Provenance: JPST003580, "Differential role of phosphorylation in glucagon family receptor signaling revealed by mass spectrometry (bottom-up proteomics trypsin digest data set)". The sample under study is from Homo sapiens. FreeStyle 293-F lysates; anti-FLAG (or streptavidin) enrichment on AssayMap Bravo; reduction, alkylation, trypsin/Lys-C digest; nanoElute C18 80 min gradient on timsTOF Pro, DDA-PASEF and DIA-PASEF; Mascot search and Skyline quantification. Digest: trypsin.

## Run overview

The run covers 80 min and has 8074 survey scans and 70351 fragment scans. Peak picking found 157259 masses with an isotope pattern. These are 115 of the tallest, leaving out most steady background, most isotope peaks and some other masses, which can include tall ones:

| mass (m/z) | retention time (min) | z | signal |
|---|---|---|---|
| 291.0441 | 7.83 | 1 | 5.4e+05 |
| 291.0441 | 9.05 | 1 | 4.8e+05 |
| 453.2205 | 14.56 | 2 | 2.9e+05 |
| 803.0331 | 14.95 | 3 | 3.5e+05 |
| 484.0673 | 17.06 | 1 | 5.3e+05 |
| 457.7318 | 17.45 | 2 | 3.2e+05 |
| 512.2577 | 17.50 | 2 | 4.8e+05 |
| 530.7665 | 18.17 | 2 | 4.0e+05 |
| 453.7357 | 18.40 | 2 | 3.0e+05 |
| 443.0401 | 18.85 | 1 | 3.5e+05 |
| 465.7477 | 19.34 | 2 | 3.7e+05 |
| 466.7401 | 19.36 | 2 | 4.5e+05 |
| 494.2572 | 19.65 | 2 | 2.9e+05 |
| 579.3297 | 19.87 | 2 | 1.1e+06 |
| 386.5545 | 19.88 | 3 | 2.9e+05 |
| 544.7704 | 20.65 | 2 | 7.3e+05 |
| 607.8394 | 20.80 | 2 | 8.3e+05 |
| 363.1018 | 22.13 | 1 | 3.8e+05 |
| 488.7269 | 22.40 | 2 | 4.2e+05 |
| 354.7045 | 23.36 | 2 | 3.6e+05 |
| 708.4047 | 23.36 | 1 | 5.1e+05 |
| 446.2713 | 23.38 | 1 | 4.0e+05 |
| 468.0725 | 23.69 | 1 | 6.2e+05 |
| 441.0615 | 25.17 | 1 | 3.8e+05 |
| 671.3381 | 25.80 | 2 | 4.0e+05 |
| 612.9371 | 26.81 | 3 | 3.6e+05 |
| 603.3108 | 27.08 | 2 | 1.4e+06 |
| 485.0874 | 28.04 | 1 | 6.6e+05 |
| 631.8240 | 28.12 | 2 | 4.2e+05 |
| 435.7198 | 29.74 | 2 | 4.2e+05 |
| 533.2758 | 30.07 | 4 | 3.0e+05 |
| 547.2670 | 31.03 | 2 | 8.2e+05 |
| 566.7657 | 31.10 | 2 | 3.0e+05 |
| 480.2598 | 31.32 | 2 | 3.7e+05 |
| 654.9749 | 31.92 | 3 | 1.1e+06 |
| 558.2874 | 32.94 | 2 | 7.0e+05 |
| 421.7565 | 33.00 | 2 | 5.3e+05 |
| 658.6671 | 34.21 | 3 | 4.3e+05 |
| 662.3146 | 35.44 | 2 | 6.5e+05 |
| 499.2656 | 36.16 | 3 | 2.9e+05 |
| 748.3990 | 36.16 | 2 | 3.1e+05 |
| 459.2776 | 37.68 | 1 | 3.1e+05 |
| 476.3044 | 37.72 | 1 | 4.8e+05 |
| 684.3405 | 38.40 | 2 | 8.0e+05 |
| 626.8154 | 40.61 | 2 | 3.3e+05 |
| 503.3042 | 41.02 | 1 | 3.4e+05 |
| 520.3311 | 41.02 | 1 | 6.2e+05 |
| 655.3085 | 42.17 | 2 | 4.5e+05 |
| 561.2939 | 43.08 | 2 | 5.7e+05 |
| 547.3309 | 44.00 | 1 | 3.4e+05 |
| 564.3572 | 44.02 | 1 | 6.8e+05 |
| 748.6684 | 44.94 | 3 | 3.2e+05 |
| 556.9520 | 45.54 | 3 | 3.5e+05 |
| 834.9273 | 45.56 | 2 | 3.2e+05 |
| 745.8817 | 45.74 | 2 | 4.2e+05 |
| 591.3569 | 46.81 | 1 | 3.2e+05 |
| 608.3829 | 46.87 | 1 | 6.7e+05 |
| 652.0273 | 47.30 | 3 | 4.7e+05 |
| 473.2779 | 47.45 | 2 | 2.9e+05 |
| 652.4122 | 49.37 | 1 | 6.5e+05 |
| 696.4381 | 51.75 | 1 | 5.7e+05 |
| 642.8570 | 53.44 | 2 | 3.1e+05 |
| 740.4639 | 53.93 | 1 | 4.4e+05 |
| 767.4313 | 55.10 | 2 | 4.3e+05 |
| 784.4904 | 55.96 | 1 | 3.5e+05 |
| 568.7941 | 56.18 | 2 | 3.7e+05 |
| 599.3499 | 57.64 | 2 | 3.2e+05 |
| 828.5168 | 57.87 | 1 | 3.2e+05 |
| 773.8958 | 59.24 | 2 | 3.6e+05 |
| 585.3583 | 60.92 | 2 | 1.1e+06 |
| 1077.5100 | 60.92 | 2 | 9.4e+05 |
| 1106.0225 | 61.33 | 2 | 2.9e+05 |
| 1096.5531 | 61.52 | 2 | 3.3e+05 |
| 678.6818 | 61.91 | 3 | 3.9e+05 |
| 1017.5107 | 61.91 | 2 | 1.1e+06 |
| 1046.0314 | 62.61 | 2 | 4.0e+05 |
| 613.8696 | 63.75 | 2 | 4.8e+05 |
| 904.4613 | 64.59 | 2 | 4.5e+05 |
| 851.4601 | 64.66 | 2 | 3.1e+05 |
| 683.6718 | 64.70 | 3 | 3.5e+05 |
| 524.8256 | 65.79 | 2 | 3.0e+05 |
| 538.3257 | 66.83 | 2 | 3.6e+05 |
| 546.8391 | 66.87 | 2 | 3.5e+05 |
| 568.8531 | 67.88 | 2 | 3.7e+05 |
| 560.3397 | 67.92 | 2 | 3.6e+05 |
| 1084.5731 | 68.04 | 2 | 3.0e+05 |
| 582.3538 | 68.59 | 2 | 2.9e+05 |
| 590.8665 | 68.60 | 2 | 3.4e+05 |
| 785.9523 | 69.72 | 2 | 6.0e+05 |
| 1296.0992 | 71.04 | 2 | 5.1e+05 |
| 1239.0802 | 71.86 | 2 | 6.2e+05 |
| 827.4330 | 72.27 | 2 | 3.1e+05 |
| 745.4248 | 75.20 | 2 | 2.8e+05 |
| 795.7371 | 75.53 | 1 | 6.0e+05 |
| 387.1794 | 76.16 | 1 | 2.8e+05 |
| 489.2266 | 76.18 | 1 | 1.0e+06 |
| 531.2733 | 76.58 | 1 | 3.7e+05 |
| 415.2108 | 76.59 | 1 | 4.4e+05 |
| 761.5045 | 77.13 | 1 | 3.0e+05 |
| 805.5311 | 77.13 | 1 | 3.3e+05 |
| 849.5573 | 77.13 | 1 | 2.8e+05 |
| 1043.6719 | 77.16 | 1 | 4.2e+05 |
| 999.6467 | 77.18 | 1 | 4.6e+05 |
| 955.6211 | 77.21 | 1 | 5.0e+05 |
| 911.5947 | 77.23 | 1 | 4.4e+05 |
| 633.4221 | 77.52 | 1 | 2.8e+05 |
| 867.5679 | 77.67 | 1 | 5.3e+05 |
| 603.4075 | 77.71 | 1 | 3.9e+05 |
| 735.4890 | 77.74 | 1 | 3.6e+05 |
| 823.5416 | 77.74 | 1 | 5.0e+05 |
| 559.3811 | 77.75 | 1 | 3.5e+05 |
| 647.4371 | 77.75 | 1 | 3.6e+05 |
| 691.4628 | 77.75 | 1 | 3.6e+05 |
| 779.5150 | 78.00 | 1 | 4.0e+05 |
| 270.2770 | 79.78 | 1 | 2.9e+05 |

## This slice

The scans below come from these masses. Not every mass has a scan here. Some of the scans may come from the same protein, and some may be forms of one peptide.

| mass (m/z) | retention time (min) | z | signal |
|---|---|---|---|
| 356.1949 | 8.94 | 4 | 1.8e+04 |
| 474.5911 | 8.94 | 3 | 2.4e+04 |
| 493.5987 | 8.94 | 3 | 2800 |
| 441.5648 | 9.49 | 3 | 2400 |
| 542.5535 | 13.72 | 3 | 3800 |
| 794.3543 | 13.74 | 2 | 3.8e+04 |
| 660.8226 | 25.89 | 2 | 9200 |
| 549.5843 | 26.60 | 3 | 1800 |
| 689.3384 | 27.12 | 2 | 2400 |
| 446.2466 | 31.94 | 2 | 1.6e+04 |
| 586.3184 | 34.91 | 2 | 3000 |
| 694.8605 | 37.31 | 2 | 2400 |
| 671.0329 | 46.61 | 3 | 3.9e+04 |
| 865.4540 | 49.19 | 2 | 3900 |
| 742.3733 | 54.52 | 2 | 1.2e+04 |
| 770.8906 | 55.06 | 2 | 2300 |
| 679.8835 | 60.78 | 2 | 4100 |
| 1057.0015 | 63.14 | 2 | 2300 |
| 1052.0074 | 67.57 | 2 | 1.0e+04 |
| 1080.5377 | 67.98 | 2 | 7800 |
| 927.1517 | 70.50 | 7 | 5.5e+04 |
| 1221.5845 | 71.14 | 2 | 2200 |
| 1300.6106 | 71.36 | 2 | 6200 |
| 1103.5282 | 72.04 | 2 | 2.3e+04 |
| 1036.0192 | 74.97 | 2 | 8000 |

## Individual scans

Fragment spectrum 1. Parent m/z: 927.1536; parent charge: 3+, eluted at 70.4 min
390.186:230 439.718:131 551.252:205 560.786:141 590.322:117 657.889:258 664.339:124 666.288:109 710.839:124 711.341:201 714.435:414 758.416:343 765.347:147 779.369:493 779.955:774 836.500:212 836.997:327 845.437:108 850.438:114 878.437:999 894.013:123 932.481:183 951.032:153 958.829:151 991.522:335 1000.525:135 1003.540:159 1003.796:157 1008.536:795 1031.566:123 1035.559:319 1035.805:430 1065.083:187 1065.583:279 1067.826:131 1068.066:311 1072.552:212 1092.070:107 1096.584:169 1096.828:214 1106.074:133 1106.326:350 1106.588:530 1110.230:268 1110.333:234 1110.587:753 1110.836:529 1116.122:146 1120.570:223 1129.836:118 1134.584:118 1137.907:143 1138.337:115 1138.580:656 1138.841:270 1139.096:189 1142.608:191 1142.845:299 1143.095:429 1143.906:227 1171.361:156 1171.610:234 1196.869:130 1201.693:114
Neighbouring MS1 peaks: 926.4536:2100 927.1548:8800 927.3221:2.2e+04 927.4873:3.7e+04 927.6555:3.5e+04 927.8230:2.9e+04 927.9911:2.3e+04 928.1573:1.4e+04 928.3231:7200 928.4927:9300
Assigned peaks: 932.481 = y16++, 1110.587 = y19++, 1171.610 = b21-H2O++
Call: MPSQISLRDLSEVLEAEKVPHNQR as its M+3 isotope [less likely]

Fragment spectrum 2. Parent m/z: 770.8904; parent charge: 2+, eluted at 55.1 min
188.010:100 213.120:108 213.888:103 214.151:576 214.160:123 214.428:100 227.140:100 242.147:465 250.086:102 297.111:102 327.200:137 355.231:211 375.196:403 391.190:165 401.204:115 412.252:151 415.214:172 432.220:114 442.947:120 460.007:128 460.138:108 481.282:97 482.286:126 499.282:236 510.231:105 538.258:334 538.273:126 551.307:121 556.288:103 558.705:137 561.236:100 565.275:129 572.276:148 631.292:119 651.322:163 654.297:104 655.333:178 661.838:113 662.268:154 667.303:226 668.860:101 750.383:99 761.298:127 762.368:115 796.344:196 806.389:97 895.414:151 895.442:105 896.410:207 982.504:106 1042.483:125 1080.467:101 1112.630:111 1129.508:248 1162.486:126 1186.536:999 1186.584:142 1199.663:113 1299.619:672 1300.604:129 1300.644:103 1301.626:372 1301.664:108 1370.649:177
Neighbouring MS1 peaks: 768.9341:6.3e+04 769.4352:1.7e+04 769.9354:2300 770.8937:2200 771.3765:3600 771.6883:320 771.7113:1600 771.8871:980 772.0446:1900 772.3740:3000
Assigned peaks: 214.151 = a2, 242.147 = b2, 355.231 = b3, 375.196 = y3, 412.252 = b4, 481.282 = b5-H2O, 499.282 = b5, 538.258 = y4, 667.303 = y5, 762.368 = prec-NH3++, 796.344 = y6, 895.414 = y7, 1042.483 = y8, 1129.508 = y9, 1186.536 = y10, 1299.619 = y11, 1370.649 = y12
Call: (+57.02)-LALGSFVEEYNNK [highly likely]

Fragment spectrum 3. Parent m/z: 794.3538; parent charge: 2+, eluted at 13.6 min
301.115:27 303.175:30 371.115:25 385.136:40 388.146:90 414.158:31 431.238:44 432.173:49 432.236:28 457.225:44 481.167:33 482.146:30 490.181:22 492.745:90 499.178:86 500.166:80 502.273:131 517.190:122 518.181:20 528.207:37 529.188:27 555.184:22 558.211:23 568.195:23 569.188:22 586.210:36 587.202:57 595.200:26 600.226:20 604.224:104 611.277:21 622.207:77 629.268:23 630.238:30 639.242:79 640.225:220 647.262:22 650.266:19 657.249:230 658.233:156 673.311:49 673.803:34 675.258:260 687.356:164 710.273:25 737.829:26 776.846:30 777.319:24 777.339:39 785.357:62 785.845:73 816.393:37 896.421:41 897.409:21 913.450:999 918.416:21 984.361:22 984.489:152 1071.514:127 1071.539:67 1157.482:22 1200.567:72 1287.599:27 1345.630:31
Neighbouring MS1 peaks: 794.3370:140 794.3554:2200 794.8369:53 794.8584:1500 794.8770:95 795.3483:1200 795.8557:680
Assigned peaks: 301.115 = b3, 303.175 = y2, 371.115 = b4-NH3, 388.146 = b4, 431.238 = y3, 457.225 = y8++, 492.745 = y9++, 499.178 = b5-H2O, 500.166 = b5-NH3, 502.273 = y4, 517.190 = b5, 586.210 = b6-H2O, 587.202 = b6-NH3, 604.224 = b6, 611.277 = internal-PEGQAQ, 647.262 = a7, 657.249 = b7-H2O, 658.233 = b7-NH3, 675.258 = b7, 687.356 = y6, 785.357 = prec-H2O++, 785.845 = prec-NH3++, 816.393 = y7, 896.421 = y8-NH3, 913.450 = y8, 984.489 = y9, 1071.514 = y10, 1157.482 = b12, 1200.567 = y11, 1287.599 = y12
Call: NEGSESAPEGQAQQR [almost certain]

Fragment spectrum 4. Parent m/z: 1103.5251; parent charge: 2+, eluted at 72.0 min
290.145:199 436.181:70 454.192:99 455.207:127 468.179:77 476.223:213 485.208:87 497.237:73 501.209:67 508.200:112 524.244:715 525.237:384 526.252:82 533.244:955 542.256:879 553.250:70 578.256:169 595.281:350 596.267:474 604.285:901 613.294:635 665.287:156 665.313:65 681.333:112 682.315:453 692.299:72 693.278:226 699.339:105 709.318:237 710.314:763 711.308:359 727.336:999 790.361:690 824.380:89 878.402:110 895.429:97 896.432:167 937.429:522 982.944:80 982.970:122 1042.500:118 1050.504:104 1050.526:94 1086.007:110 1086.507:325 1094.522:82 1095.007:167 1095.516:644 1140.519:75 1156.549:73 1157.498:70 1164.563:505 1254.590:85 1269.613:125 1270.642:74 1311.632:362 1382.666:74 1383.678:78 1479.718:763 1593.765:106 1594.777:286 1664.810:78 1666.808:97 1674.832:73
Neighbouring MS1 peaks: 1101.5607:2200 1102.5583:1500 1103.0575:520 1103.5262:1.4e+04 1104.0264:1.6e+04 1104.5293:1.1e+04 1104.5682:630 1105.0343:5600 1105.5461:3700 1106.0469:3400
Assigned peaks: 290.145 = y2, 454.192 = b4-NH3, 476.223 = y3, 524.244 = b5-H2O, 525.237 = b5-NH3, 533.244 = y4, 542.256 = b5, 595.281 = b6-H2O, 596.267 = b6-NH3, 604.285 = y5, 613.294 = b6, 699.339 = a7, 709.318 = b7-H2O, 710.314 = b7-NH3, 727.336 = b7, 790.361 = y6, 824.380 = b8, 878.402 = b9-NH3, 895.429 = b9, 937.429 = y7, 1042.500 = b10, 1050.526 = y8, 1094.522 = prec-H2O++, 1095.007 = prec-NH3++, 1156.549 = b11, 1164.563 = y9, 1269.613 = b12, 1311.632 = y10, 1382.666 = y11, 1383.678 = y11 iso1, 1479.718 = y12, 1593.765 = y13, 1664.810 = y14
Call: ELNNAANPAFNLFWAGWDR [almost certain]

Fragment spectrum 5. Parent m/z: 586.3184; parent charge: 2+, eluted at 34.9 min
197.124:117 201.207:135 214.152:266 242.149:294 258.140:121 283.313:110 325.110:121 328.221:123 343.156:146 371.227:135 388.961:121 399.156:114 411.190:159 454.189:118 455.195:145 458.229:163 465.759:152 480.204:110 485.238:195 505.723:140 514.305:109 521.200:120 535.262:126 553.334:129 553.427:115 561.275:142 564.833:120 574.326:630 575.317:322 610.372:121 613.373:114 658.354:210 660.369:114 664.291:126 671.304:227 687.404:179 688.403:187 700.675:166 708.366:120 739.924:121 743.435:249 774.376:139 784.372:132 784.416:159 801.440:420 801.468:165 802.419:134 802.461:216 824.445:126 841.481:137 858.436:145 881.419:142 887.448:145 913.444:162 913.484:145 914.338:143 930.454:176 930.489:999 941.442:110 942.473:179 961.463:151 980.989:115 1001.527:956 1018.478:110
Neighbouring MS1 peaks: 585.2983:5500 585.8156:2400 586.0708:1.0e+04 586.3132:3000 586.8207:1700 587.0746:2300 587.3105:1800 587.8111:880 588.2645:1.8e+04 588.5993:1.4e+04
Assigned peaks: 214.152 = a2, 242.149 = b2, 371.227 = y3-NH3, 485.238 = b4, 574.326 = y5, 687.404 = y6, 784.372 = b7, 784.416 = y7-NH3, 801.440 = y7, 930.489 = y8, 1001.527 = y9
Call: (+57.02)-LAENIDAQLK [highly likely]

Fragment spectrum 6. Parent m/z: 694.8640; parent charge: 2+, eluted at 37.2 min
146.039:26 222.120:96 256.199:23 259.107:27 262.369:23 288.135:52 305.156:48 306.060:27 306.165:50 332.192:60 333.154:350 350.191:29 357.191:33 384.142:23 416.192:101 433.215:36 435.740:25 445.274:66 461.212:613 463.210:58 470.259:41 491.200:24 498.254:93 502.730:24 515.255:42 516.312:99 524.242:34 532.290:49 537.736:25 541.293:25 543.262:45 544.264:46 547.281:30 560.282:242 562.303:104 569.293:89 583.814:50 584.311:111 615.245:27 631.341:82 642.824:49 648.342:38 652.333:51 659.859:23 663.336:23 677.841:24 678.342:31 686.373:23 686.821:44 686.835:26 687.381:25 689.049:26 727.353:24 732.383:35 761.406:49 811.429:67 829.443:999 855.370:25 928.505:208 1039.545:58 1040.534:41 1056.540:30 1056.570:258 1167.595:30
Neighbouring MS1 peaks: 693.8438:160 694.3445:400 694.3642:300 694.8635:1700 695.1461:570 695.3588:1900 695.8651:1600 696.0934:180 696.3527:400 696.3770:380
Assigned peaks: 305.156 = a2, 332.192 = y3, 333.154 = b2, 433.215 = a3, 445.274 = y4, 461.212 = b3, 498.254 = internal-PTDAL, 516.312 = y5, 543.262 = b4-NH3, 560.282 = b4, 569.293 = internal-PTDALA, 583.814 = y11-H2O++, 584.311 = y11-NH3++, 631.341 = y6, 732.383 = y7, 811.429 = y8-H2O, 829.443 = y8, 928.505 = y9, 1039.545 = y10-NH3, 1056.570 = y10, 1167.595 = y11-NH3
Call: (+57.02)-FQQVPTDALANK [more likely than not]

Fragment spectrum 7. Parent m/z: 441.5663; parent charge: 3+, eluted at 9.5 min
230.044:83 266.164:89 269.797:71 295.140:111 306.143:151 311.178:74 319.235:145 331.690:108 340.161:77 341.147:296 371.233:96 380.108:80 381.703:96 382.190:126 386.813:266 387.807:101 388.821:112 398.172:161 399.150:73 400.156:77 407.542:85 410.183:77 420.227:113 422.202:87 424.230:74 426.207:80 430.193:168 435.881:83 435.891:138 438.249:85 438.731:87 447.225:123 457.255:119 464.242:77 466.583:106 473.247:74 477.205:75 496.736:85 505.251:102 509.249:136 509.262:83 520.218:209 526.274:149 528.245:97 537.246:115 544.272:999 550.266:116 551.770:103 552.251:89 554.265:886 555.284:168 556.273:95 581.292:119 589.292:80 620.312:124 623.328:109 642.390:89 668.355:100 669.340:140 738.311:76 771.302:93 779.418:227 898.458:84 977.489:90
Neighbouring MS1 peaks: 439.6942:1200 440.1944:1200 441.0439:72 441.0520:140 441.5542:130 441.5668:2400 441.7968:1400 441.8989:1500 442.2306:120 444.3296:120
Assigned peaks: 311.178 = b2, 341.147 = internal-PEN, 381.703 = b6-NH3++, 430.193 = y4-NH3, 435.891 = prec-NH3+++, 438.731 = b7++, 447.225 = y4, 526.274 = a4, 537.246 = b4-NH3, 544.272 = y5, 551.770 = b9-NH3++, 554.265 = b4, 555.284 = y10++, 779.418 = b6
Call: (+57.02)-RPENPKPQDGK [highly likely]

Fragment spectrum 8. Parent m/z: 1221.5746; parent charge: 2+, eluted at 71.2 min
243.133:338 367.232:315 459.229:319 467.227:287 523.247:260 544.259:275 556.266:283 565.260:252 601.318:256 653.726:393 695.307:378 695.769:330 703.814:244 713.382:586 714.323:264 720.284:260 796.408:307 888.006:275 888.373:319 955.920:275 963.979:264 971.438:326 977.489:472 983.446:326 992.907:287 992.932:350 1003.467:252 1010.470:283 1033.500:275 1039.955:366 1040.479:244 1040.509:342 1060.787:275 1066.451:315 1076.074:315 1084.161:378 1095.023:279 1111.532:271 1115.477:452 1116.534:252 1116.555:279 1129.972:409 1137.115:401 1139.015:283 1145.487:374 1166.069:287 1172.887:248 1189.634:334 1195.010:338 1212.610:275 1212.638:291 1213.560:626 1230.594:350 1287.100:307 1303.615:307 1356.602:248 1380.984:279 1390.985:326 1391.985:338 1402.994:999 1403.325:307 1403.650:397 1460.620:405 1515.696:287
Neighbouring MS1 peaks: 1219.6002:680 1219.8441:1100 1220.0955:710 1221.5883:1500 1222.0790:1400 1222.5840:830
Assigned peaks: 523.247 = y5, 695.307 = y7, 713.382 = b7, 796.408 = b8-H2O, 1040.479 = b10-H2O, 1115.477 = y10
Call: DAQTLALTDEGLVFSWGDGDFGK [about even]

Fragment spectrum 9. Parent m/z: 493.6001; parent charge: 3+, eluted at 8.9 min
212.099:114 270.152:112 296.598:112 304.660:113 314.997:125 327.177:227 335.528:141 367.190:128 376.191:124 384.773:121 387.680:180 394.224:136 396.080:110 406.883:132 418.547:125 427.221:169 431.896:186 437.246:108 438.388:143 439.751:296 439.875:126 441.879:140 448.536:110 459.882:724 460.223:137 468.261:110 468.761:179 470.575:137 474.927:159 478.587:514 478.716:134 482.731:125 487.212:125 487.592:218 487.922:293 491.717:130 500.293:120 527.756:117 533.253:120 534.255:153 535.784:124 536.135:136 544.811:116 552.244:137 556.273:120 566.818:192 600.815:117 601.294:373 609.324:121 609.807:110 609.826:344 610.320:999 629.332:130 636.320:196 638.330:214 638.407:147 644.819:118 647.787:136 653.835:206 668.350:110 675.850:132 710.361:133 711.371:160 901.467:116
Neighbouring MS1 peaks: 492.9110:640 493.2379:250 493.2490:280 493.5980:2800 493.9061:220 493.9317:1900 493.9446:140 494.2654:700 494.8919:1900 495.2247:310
Assigned peaks: 270.152 = b4++, 327.177 = b5++, 367.190 = b6-NH3++, 439.751 = b7++, 487.212 = y4-NH3, 487.592 = prec-H2O+++, 487.922 = prec-NH3+++, 601.294 = y5, 629.332 = b10-H2O++, 636.320 = b5-NH3, 638.330 = b10++, 711.371 = y6-H2O
Call: RRPENPKPQD(+57.02)GK [less likely]; RRPENPKPQDGK(+57.02) [less likely]

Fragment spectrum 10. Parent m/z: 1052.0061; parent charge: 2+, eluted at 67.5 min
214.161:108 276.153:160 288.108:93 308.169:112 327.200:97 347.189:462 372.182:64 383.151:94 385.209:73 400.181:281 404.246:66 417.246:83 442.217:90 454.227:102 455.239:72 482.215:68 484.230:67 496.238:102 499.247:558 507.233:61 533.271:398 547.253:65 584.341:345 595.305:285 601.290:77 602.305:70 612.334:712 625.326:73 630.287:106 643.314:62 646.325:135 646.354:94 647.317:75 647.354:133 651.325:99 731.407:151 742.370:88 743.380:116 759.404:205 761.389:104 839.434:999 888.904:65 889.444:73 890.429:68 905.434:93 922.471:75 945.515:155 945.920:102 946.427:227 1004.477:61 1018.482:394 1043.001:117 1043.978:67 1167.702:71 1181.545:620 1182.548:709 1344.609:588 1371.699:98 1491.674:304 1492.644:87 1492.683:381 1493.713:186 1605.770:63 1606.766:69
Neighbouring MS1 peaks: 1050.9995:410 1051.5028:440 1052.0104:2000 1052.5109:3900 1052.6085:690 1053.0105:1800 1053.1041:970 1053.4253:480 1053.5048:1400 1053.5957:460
Assigned peaks: 276.153 = y2, 327.200 = b3, 347.189 = y3, 400.181 = internal-INDG, 499.247 = b5, 533.271 = y4, 584.341 = a6, 595.305 = b6-NH3, 612.334 = b6, 646.354 = y5, 731.407 = a7, 742.370 = b7-NH3, 743.380 = y6-H2O, 759.404 = b7, 761.389 = y6, 888.904 = y14++, 889.444 = y7, 905.434 = b8-NH3, 922.471 = b8, 945.920 = y15++, 946.427 = y15++ iso1, 1018.482 = y8, 1043.001 = prec-H2O++, 1181.545 = y9, 1182.548 = y9 iso1, 1344.609 = y10, 1491.674 = y11, 1492.683 = y11 iso1
Call: VINDGLFYYEQDLWAEK [almost certain]

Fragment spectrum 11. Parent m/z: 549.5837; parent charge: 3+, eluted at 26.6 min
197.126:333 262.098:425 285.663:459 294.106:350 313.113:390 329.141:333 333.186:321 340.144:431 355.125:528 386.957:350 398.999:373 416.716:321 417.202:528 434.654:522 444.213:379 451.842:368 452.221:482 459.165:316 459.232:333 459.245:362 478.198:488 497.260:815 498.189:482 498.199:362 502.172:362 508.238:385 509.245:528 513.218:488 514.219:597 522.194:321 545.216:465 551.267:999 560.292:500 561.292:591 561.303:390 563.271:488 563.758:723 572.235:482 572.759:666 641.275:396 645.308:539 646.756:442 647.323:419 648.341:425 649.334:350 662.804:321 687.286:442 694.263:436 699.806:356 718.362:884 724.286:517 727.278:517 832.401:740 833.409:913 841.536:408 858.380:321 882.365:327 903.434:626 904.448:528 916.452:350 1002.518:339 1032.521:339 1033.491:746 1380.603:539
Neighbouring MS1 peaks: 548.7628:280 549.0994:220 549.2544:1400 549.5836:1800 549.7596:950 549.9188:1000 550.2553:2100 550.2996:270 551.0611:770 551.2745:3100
Assigned peaks: 340.144 = b3-H2O, 452.221 = y8++, 459.245 = y3, 508.238 = y9-NH3++, 560.292 = y4, 647.323 = y5, 718.362 = y6, 727.278 = b6-NH3, 832.401 = y7, 903.434 = y8
Call: EIDEQEANASTFHR [almost certain]

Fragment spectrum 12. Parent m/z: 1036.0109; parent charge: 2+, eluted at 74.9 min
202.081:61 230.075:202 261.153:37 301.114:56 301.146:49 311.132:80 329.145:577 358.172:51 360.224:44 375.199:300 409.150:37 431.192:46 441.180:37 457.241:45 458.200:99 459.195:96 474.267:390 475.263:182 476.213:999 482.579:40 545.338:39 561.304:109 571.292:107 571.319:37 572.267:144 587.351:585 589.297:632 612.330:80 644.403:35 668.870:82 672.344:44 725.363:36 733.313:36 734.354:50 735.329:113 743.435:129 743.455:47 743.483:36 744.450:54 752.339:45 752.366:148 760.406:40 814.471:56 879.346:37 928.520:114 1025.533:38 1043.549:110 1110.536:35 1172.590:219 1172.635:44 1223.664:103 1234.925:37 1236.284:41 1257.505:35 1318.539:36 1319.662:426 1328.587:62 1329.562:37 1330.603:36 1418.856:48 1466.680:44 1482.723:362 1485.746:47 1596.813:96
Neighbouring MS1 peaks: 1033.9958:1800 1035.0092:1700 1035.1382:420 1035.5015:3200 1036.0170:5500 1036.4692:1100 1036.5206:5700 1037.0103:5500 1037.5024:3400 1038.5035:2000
Assigned peaks: 202.081 = a2, 230.075 = b2, 261.153 = y2, 301.114 = internal-DNA, 301.146 = a3, 311.132 = b3-H2O, 329.145 = b3, 358.172 = y3-NH3, 375.199 = y3, 457.241 = y4-NH3, 458.200 = b4-H2O, 474.267 = y4, 476.213 = b4, 561.304 = a5, 571.292 = b5-H2O, 587.351 = y5, 589.297 = b5, 734.354 = b6-H2O, 743.435 = y7, 752.366 = b6, 814.471 = y8, 928.520 = y9, 1025.533 = y10-H2O, 1043.549 = y10, 1172.590 = y11, 1319.662 = y12, 1328.587 = b11, 1482.723 = y13
Call: (+57.02)-DGVFLYFEDNAGVIVNNK [about even]; D(+57.02)GVFLYFEDNAGVIVNNK [less likely]

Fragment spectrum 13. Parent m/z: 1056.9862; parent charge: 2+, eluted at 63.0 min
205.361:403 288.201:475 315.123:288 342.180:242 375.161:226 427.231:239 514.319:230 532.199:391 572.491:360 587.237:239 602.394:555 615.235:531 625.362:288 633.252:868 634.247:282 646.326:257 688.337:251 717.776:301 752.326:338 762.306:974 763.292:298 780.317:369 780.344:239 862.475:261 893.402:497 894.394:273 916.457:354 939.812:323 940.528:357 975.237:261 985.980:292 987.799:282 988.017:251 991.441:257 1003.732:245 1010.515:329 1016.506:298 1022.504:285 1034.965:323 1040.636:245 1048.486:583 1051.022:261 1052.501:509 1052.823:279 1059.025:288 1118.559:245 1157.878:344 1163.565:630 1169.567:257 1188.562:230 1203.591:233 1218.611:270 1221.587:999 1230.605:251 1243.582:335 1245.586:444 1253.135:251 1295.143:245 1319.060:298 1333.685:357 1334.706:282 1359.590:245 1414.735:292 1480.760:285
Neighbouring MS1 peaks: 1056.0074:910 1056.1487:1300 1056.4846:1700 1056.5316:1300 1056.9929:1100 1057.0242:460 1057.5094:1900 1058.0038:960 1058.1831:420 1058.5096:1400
Assigned peaks: 288.201 = y2, 532.199 = b5, 615.235 = b6-H2O, 633.252 = b6, 752.326 = a7, 762.306 = b7-H2O, 763.292 = b7-NH3, 780.317 = b7, 862.475 = y7, 893.402 = b8, 1048.486 = prec-NH3++, 1163.565 = y10, 1333.685 = y12, 1480.760 = y13
Call: (+57.02)-STNGDTFLGGEDFDQALLR [less likely]

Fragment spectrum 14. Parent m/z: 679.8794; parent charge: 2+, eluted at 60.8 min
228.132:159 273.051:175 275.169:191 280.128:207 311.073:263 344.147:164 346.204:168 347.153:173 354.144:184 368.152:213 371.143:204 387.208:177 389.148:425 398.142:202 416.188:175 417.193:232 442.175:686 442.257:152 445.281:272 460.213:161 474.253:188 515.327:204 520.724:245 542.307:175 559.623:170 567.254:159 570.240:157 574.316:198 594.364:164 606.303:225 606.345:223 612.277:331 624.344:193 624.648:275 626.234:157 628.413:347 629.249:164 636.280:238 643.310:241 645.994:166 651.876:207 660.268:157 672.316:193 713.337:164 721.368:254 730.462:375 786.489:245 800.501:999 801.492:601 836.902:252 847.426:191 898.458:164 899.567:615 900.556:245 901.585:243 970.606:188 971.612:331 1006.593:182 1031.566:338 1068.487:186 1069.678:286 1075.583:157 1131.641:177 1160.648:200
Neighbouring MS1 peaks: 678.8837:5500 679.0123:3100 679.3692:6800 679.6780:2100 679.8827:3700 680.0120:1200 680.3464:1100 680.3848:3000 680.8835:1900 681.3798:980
Assigned peaks: 371.143 = b3-H2O, 389.148 = b3, 442.175 = b4-H2O, 515.327 = y4, 606.345 = y11-H2O++, 612.277 = b6-H2O, 628.413 = y5, 713.337 = b7-H2O, 800.501 = y7, 899.567 = y8, 970.606 = y9, 1069.678 = y10
Call: EC(+57.02)VAVATLNLLR [almost certain]

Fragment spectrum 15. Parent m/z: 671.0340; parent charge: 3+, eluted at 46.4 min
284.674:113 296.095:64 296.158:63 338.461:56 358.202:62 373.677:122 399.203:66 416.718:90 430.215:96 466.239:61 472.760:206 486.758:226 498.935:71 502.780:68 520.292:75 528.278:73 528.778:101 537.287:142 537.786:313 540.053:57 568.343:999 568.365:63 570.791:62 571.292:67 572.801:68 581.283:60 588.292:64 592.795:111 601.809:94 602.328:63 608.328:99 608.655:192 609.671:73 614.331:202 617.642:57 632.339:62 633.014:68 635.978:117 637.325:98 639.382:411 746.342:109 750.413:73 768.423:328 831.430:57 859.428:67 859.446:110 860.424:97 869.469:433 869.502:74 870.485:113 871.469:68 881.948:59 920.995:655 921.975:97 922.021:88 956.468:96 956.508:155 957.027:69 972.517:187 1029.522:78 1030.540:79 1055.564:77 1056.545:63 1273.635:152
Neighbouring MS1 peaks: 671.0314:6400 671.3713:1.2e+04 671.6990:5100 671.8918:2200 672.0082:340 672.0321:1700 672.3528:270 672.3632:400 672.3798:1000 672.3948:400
Assigned peaks: no assignments
Call: unidentified

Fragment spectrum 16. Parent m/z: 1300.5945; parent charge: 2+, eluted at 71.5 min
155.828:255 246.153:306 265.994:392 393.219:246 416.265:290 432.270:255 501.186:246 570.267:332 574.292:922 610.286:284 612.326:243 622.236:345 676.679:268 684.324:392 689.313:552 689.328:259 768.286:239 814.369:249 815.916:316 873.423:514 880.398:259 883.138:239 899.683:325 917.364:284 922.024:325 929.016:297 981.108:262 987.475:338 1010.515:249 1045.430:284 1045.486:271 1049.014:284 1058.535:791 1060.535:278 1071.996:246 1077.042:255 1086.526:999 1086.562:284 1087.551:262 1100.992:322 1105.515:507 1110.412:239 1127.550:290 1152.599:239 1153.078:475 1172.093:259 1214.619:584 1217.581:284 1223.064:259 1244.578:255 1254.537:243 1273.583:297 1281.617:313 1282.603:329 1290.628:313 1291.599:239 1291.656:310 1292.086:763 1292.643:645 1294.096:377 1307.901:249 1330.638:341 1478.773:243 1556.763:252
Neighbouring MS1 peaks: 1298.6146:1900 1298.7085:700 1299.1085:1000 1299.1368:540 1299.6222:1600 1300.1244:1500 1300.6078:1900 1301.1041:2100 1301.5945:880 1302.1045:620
Assigned peaks: 246.153 = y2, 574.292 = y5, 622.236 = b5, 689.328 = y6, 987.475 = y9, 1058.535 = y10, 1214.619 = y12, 1254.537 = b10-NH3, 1291.599 = prec-H2O++, 1292.086 = prec-NH3++, 1556.763 = y15
Call: IYDDDFFQNLDGVANALDNVDAR [highly likely]

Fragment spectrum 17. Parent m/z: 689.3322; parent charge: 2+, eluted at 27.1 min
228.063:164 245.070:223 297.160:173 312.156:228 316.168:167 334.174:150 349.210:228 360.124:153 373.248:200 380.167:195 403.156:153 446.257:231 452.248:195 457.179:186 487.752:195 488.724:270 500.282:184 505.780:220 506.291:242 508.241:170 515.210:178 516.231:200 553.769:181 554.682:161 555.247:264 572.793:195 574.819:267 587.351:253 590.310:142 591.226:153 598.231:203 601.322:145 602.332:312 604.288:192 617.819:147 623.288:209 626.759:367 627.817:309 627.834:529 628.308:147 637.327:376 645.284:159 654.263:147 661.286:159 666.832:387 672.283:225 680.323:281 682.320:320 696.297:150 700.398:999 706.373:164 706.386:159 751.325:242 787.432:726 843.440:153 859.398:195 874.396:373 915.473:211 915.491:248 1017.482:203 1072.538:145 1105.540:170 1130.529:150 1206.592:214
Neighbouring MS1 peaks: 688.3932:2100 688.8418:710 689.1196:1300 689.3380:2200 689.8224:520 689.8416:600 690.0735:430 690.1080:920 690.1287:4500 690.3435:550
Assigned peaks: 349.210 = y3, 403.156 = b3-NH3, 446.257 = y4, 654.263 = b5-H2O, 672.283 = b5, 680.323 = prec-H2O++, 706.373 = y6, 751.325 = b6-H2O, 843.440 = y7, 1105.540 = y9, 1206.592 = y10
Call: (+57.02)-NTFDHPYPTTK [less likely]

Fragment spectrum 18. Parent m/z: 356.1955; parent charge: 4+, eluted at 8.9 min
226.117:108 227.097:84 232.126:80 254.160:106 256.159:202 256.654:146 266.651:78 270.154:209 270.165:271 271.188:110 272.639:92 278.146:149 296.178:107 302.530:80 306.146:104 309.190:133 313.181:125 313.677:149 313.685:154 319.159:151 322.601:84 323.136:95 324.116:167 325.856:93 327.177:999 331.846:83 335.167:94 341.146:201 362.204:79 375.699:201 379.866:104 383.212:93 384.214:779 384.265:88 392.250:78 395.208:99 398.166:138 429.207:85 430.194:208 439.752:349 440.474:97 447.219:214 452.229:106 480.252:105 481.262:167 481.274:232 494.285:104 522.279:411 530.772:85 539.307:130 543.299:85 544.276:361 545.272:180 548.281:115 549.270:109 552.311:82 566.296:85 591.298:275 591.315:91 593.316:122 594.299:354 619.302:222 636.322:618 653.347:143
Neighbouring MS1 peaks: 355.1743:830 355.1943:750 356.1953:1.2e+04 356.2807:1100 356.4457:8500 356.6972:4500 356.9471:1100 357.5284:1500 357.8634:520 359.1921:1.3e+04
Relative to scan 7, this peptide measures about 99.08 Da heavier. The peaks in common include scan 7's y4 and y5. Moved by the same mass: that scan's b4 to 653.347 (b5 here).
Assigned peaks: 226.117 = internal-PQ, 254.160 = internal-RP, 270.154 = b4++, 272.639 = y5++, 278.146 = y10++++, 296.178 = b2-NH3, 319.159 = y3, 323.136 = internal-PEN-H2O, 325.856 = b8+++, 327.177 = b5++, 341.146 = internal-PEN, 375.699 = b6++, 392.250 = b3-H2O, 398.166 = internal-PQDG, 429.207 = y4-H2O, 430.194 = y4-NH3, 439.752 = b7++, 447.219 = y4, 522.279 = b4-NH3, 539.307 = b4, 543.299 = b9-H2O++, 544.276 = y5, 552.311 = b9++, 566.296 = internal-PENPK, 636.322 = b5-NH3, 653.347 = b5
Call: RRPENPKPQDGK [almost certain]

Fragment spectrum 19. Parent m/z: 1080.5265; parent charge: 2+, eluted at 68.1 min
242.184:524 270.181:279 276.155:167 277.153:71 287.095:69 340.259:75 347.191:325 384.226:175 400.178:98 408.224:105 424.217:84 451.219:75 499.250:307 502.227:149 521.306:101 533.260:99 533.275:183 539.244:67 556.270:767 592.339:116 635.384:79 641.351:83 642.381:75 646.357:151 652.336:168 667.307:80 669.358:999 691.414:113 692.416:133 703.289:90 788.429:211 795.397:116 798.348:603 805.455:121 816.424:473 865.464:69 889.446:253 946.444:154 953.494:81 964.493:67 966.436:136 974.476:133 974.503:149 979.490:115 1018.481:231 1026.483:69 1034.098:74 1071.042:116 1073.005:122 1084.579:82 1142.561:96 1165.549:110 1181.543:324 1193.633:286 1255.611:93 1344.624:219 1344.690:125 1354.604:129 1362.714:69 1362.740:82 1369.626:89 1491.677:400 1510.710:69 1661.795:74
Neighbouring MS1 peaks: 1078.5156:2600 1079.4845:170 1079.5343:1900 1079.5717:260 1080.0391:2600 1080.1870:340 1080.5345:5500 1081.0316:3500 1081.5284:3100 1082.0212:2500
Assigned peaks: 242.184 = a2, 270.181 = b2, 276.155 = y2, 347.191 = y3, 384.226 = b3, 499.250 = b4, 533.275 = y4, 539.244 = b5-NH3, 556.270 = b5, 646.357 = y5, 652.336 = b6-NH3, 669.358 = b6, 788.429 = a7, 816.424 = b7, 889.446 = y7, 979.490 = b8, 1018.481 = y8, 1142.561 = b9, 1181.543 = y9, 1344.624 = y10, 1491.677 = y11, 1661.795 = y13
Call: (+57.02)-VINDGLFYYEQDLWAEK [about even]

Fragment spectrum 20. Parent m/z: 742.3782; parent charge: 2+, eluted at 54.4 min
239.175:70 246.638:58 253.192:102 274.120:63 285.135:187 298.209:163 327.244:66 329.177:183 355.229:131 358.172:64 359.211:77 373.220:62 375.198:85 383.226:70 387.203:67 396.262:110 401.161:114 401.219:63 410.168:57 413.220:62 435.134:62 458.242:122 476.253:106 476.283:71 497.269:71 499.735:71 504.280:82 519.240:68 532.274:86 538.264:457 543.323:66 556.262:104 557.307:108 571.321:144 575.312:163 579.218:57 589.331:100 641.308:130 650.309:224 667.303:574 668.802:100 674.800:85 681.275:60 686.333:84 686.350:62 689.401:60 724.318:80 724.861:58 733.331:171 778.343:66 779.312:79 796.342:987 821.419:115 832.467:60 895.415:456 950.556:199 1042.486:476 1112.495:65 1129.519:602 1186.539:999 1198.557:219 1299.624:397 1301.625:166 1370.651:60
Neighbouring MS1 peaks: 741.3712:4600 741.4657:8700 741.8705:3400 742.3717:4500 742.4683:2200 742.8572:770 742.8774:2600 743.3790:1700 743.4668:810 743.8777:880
Compared with scan 2, the neutral mass is about 57.02 Da lighter. The peaks in common include that scan's y5, y6, y7, y8, y9, y10, y11 and y12. Shifted by that mass: that scan's b3 to 298.209, b4 to 355.229.
Assigned peaks: 298.209 = b3, 355.229 = b4, 358.172 = y3-NH3, 375.198 = y3, 538.264 = y4, 556.262 = y9-H2O++, 571.321 = b6-H2O, 589.331 = b6, 641.308 = y11-H2O++, 650.309 = y11++, 667.303 = y5, 778.343 = y6-H2O, 779.312 = y6-NH3, 796.342 = y6, 895.415 = y7, 1042.486 = y8, 1112.495 = y9-NH3, 1129.519 = y9, 1186.539 = y10, 1299.624 = y11, 1370.651 = y12
Call: LALGSFVEEYNNK [almost certain]

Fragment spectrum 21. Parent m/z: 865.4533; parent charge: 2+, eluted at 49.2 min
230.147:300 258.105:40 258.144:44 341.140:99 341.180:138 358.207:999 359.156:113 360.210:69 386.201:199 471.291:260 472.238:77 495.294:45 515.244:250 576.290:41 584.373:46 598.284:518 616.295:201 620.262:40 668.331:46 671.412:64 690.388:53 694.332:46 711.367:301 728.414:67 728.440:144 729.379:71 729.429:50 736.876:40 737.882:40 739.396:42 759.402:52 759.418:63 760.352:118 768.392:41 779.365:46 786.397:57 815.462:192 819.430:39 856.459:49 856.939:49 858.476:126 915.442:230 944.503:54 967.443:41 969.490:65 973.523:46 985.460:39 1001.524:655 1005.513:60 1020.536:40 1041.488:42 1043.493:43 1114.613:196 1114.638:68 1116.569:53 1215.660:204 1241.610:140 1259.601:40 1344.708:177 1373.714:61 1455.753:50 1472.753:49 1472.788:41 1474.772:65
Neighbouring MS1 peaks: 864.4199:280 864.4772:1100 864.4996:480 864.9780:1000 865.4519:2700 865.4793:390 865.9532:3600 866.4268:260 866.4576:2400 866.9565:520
Assigned peaks: 230.147 = a2, 258.144 = b2, 341.180 = y3-NH3, 358.207 = y3, 359.156 = internal-QET, 386.201 = b3, 471.291 = y4, 472.238 = internal-IQET, 515.244 = b4, 584.373 = y5, 598.284 = b5-H2O, 616.295 = b5, 671.412 = y6, 711.367 = b6-H2O, 728.440 = y7, 729.379 = b6, 736.876 = y14++, 768.392 = b7-H2O, 786.397 = b7, 815.462 = y8, 856.459 = prec-H2O++, 856.939 = prec-NH3++, 915.442 = b8, 944.503 = y9, 985.460 = b9-NH3, 1001.524 = y10, 1041.488 = b10-H2O, 1114.613 = y11, 1215.660 = y12, 1241.610 = b12-H2O, 1259.601 = b12, 1344.708 = y13, 1455.753 = y14-NH3, 1472.753 = y14
Call: (+57.02)-SIQETLGESGSLLPNK [more likely than not]

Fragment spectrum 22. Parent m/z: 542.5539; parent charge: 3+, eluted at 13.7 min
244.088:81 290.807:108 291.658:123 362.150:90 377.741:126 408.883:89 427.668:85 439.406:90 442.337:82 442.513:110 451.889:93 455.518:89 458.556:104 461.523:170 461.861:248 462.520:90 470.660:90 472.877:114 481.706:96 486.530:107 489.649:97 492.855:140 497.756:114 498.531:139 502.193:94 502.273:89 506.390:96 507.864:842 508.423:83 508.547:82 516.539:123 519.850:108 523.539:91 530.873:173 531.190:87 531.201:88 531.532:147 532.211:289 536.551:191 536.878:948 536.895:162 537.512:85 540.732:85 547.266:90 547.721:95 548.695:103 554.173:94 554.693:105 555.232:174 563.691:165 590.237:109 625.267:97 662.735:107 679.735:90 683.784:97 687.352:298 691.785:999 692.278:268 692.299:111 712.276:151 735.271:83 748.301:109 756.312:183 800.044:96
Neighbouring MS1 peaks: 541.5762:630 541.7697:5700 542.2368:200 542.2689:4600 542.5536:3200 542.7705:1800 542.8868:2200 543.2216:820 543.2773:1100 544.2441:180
Assigned peaks: no assignments
Call: none found

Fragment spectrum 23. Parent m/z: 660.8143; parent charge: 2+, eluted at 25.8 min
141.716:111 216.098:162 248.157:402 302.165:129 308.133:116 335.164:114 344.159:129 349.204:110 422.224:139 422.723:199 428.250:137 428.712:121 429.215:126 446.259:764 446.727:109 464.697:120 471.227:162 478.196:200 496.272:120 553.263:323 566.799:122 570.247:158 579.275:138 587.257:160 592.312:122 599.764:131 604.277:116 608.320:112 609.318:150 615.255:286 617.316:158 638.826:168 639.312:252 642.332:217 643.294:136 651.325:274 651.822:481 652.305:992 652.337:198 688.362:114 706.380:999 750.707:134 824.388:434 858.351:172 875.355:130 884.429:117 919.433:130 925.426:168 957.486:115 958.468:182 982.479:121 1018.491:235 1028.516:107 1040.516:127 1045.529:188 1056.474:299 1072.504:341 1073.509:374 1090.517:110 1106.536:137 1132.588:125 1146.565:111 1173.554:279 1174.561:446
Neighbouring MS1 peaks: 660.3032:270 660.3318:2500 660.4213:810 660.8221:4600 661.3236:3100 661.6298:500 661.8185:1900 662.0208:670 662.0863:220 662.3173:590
Assigned peaks: 216.098 = b2, 248.157 = y2, 308.133 = b5++, 349.204 = y3, 422.224 = y7++, 428.250 = y4-H2O, 446.259 = y4, 471.227 = y8-NH3++, 478.196 = b4, 553.263 = y9++, 587.257 = a5, 609.318 = y5, 615.255 = b5, 651.822 = prec-H2O++, 652.305 = prec-NH3++, 688.362 = y6-H2O, 706.380 = y6, 858.351 = b7-NH3, 875.355 = b7, 958.468 = y8
Call: NTFDHPYPTTK [almost certain]

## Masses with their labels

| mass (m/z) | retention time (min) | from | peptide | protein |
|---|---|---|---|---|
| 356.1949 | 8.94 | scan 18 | RRPENPKPQDGK | YBX1 |
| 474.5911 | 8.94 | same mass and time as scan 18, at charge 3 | RRPENPKPQDGK | YBX1 |
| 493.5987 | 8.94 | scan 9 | RRPENPKPQD(+57.02)GK (only a guess) | YBX1, if the peptide is right |
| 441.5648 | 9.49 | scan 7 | (+57.02)-RPENPKPQDGK | YBX1 |
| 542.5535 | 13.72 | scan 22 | unknown | - |
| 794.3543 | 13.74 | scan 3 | NEGSESAPEGQAQQR | YBX1 |
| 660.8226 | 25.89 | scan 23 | NTFDHPYPTTK | DCAF7 |
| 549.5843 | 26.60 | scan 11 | EIDEQEANASTFHR | HERC2 |
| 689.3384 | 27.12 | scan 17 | (+57.02)-NTFDHPYPTTK (only a guess) | DCAF7, if the peptide is right |
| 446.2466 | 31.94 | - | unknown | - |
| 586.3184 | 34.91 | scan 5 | (+57.02)-LAENIDAQLK | NUP62 |
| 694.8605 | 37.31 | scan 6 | (+57.02)-FQQVPTDALANK (uncertain) | LARP1, if the peptide is right |
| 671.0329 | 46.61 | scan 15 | unknown | - |
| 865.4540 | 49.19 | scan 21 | (+57.02)-SIQETLGESGSLLPNK (uncertain) | CHCHD1, if the peptide is right |
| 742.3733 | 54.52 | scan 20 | LALGSFVEEYNNK | DCAF7 |
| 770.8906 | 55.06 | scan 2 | (+57.02)-LALGSFVEEYNNK | DCAF7 |
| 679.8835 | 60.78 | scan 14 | EC(+57.02)VAVATLNLLR | HERC2 |
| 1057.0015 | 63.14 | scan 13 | (+57.02)-STNGDTFLGGEDFDQALLR (only a guess) | HSPA9, if the peptide is right |
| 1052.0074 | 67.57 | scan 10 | VINDGLFYYEQDLWAEK | LARP1 |
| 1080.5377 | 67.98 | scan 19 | (+57.02)-VINDGLFYYEQDLWAEK (only a guess) | LARP1, if the peptide is right |
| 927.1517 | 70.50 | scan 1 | MPSQISLRDLSEVLEAEKVPHNQR as its M+3 isotope (only a guess) | - |
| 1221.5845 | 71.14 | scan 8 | DAQTLALTDEGLVFSWGDGDFGK (uncertain) | HERC2, if the peptide is right |
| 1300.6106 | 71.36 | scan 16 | IYDDDFFQNLDGVANALDNVDAR | UBA1 |
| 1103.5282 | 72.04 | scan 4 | ELNNAANPAFNLFWAGWDR | Protease 1 (P15636) of Achromobacter lyticus, a contaminant |
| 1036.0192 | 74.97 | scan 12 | (+57.02)-DGVFLYFEDNAGVIVNNK (uncertain) | RPL23, if the peptide is right |

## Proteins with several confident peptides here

- Scans 2, 20 and 23: 2 peptides of DDB1- and CUL4-associated factor 7 (DCAF7, P61962). These scans cover residues 34-46 and 63-73 of its 342 residues. Scan 17 may belong here too.
- Scans 3, 7 and 18: 3 peptides of Y-box-binding protein 1 (YBX1, P67809). These scans cover residues 171-185 and 290-301 of its 324 residues. Scan 9 may belong here too.
- Scans 11 and 14: 2 peptides of E3 ubiquitin-protein ligase HERC2 (HERC2, O95714). These scans cover residues 826-837 and 970-983 of its 4834 residues. Scan 8 may belong here too.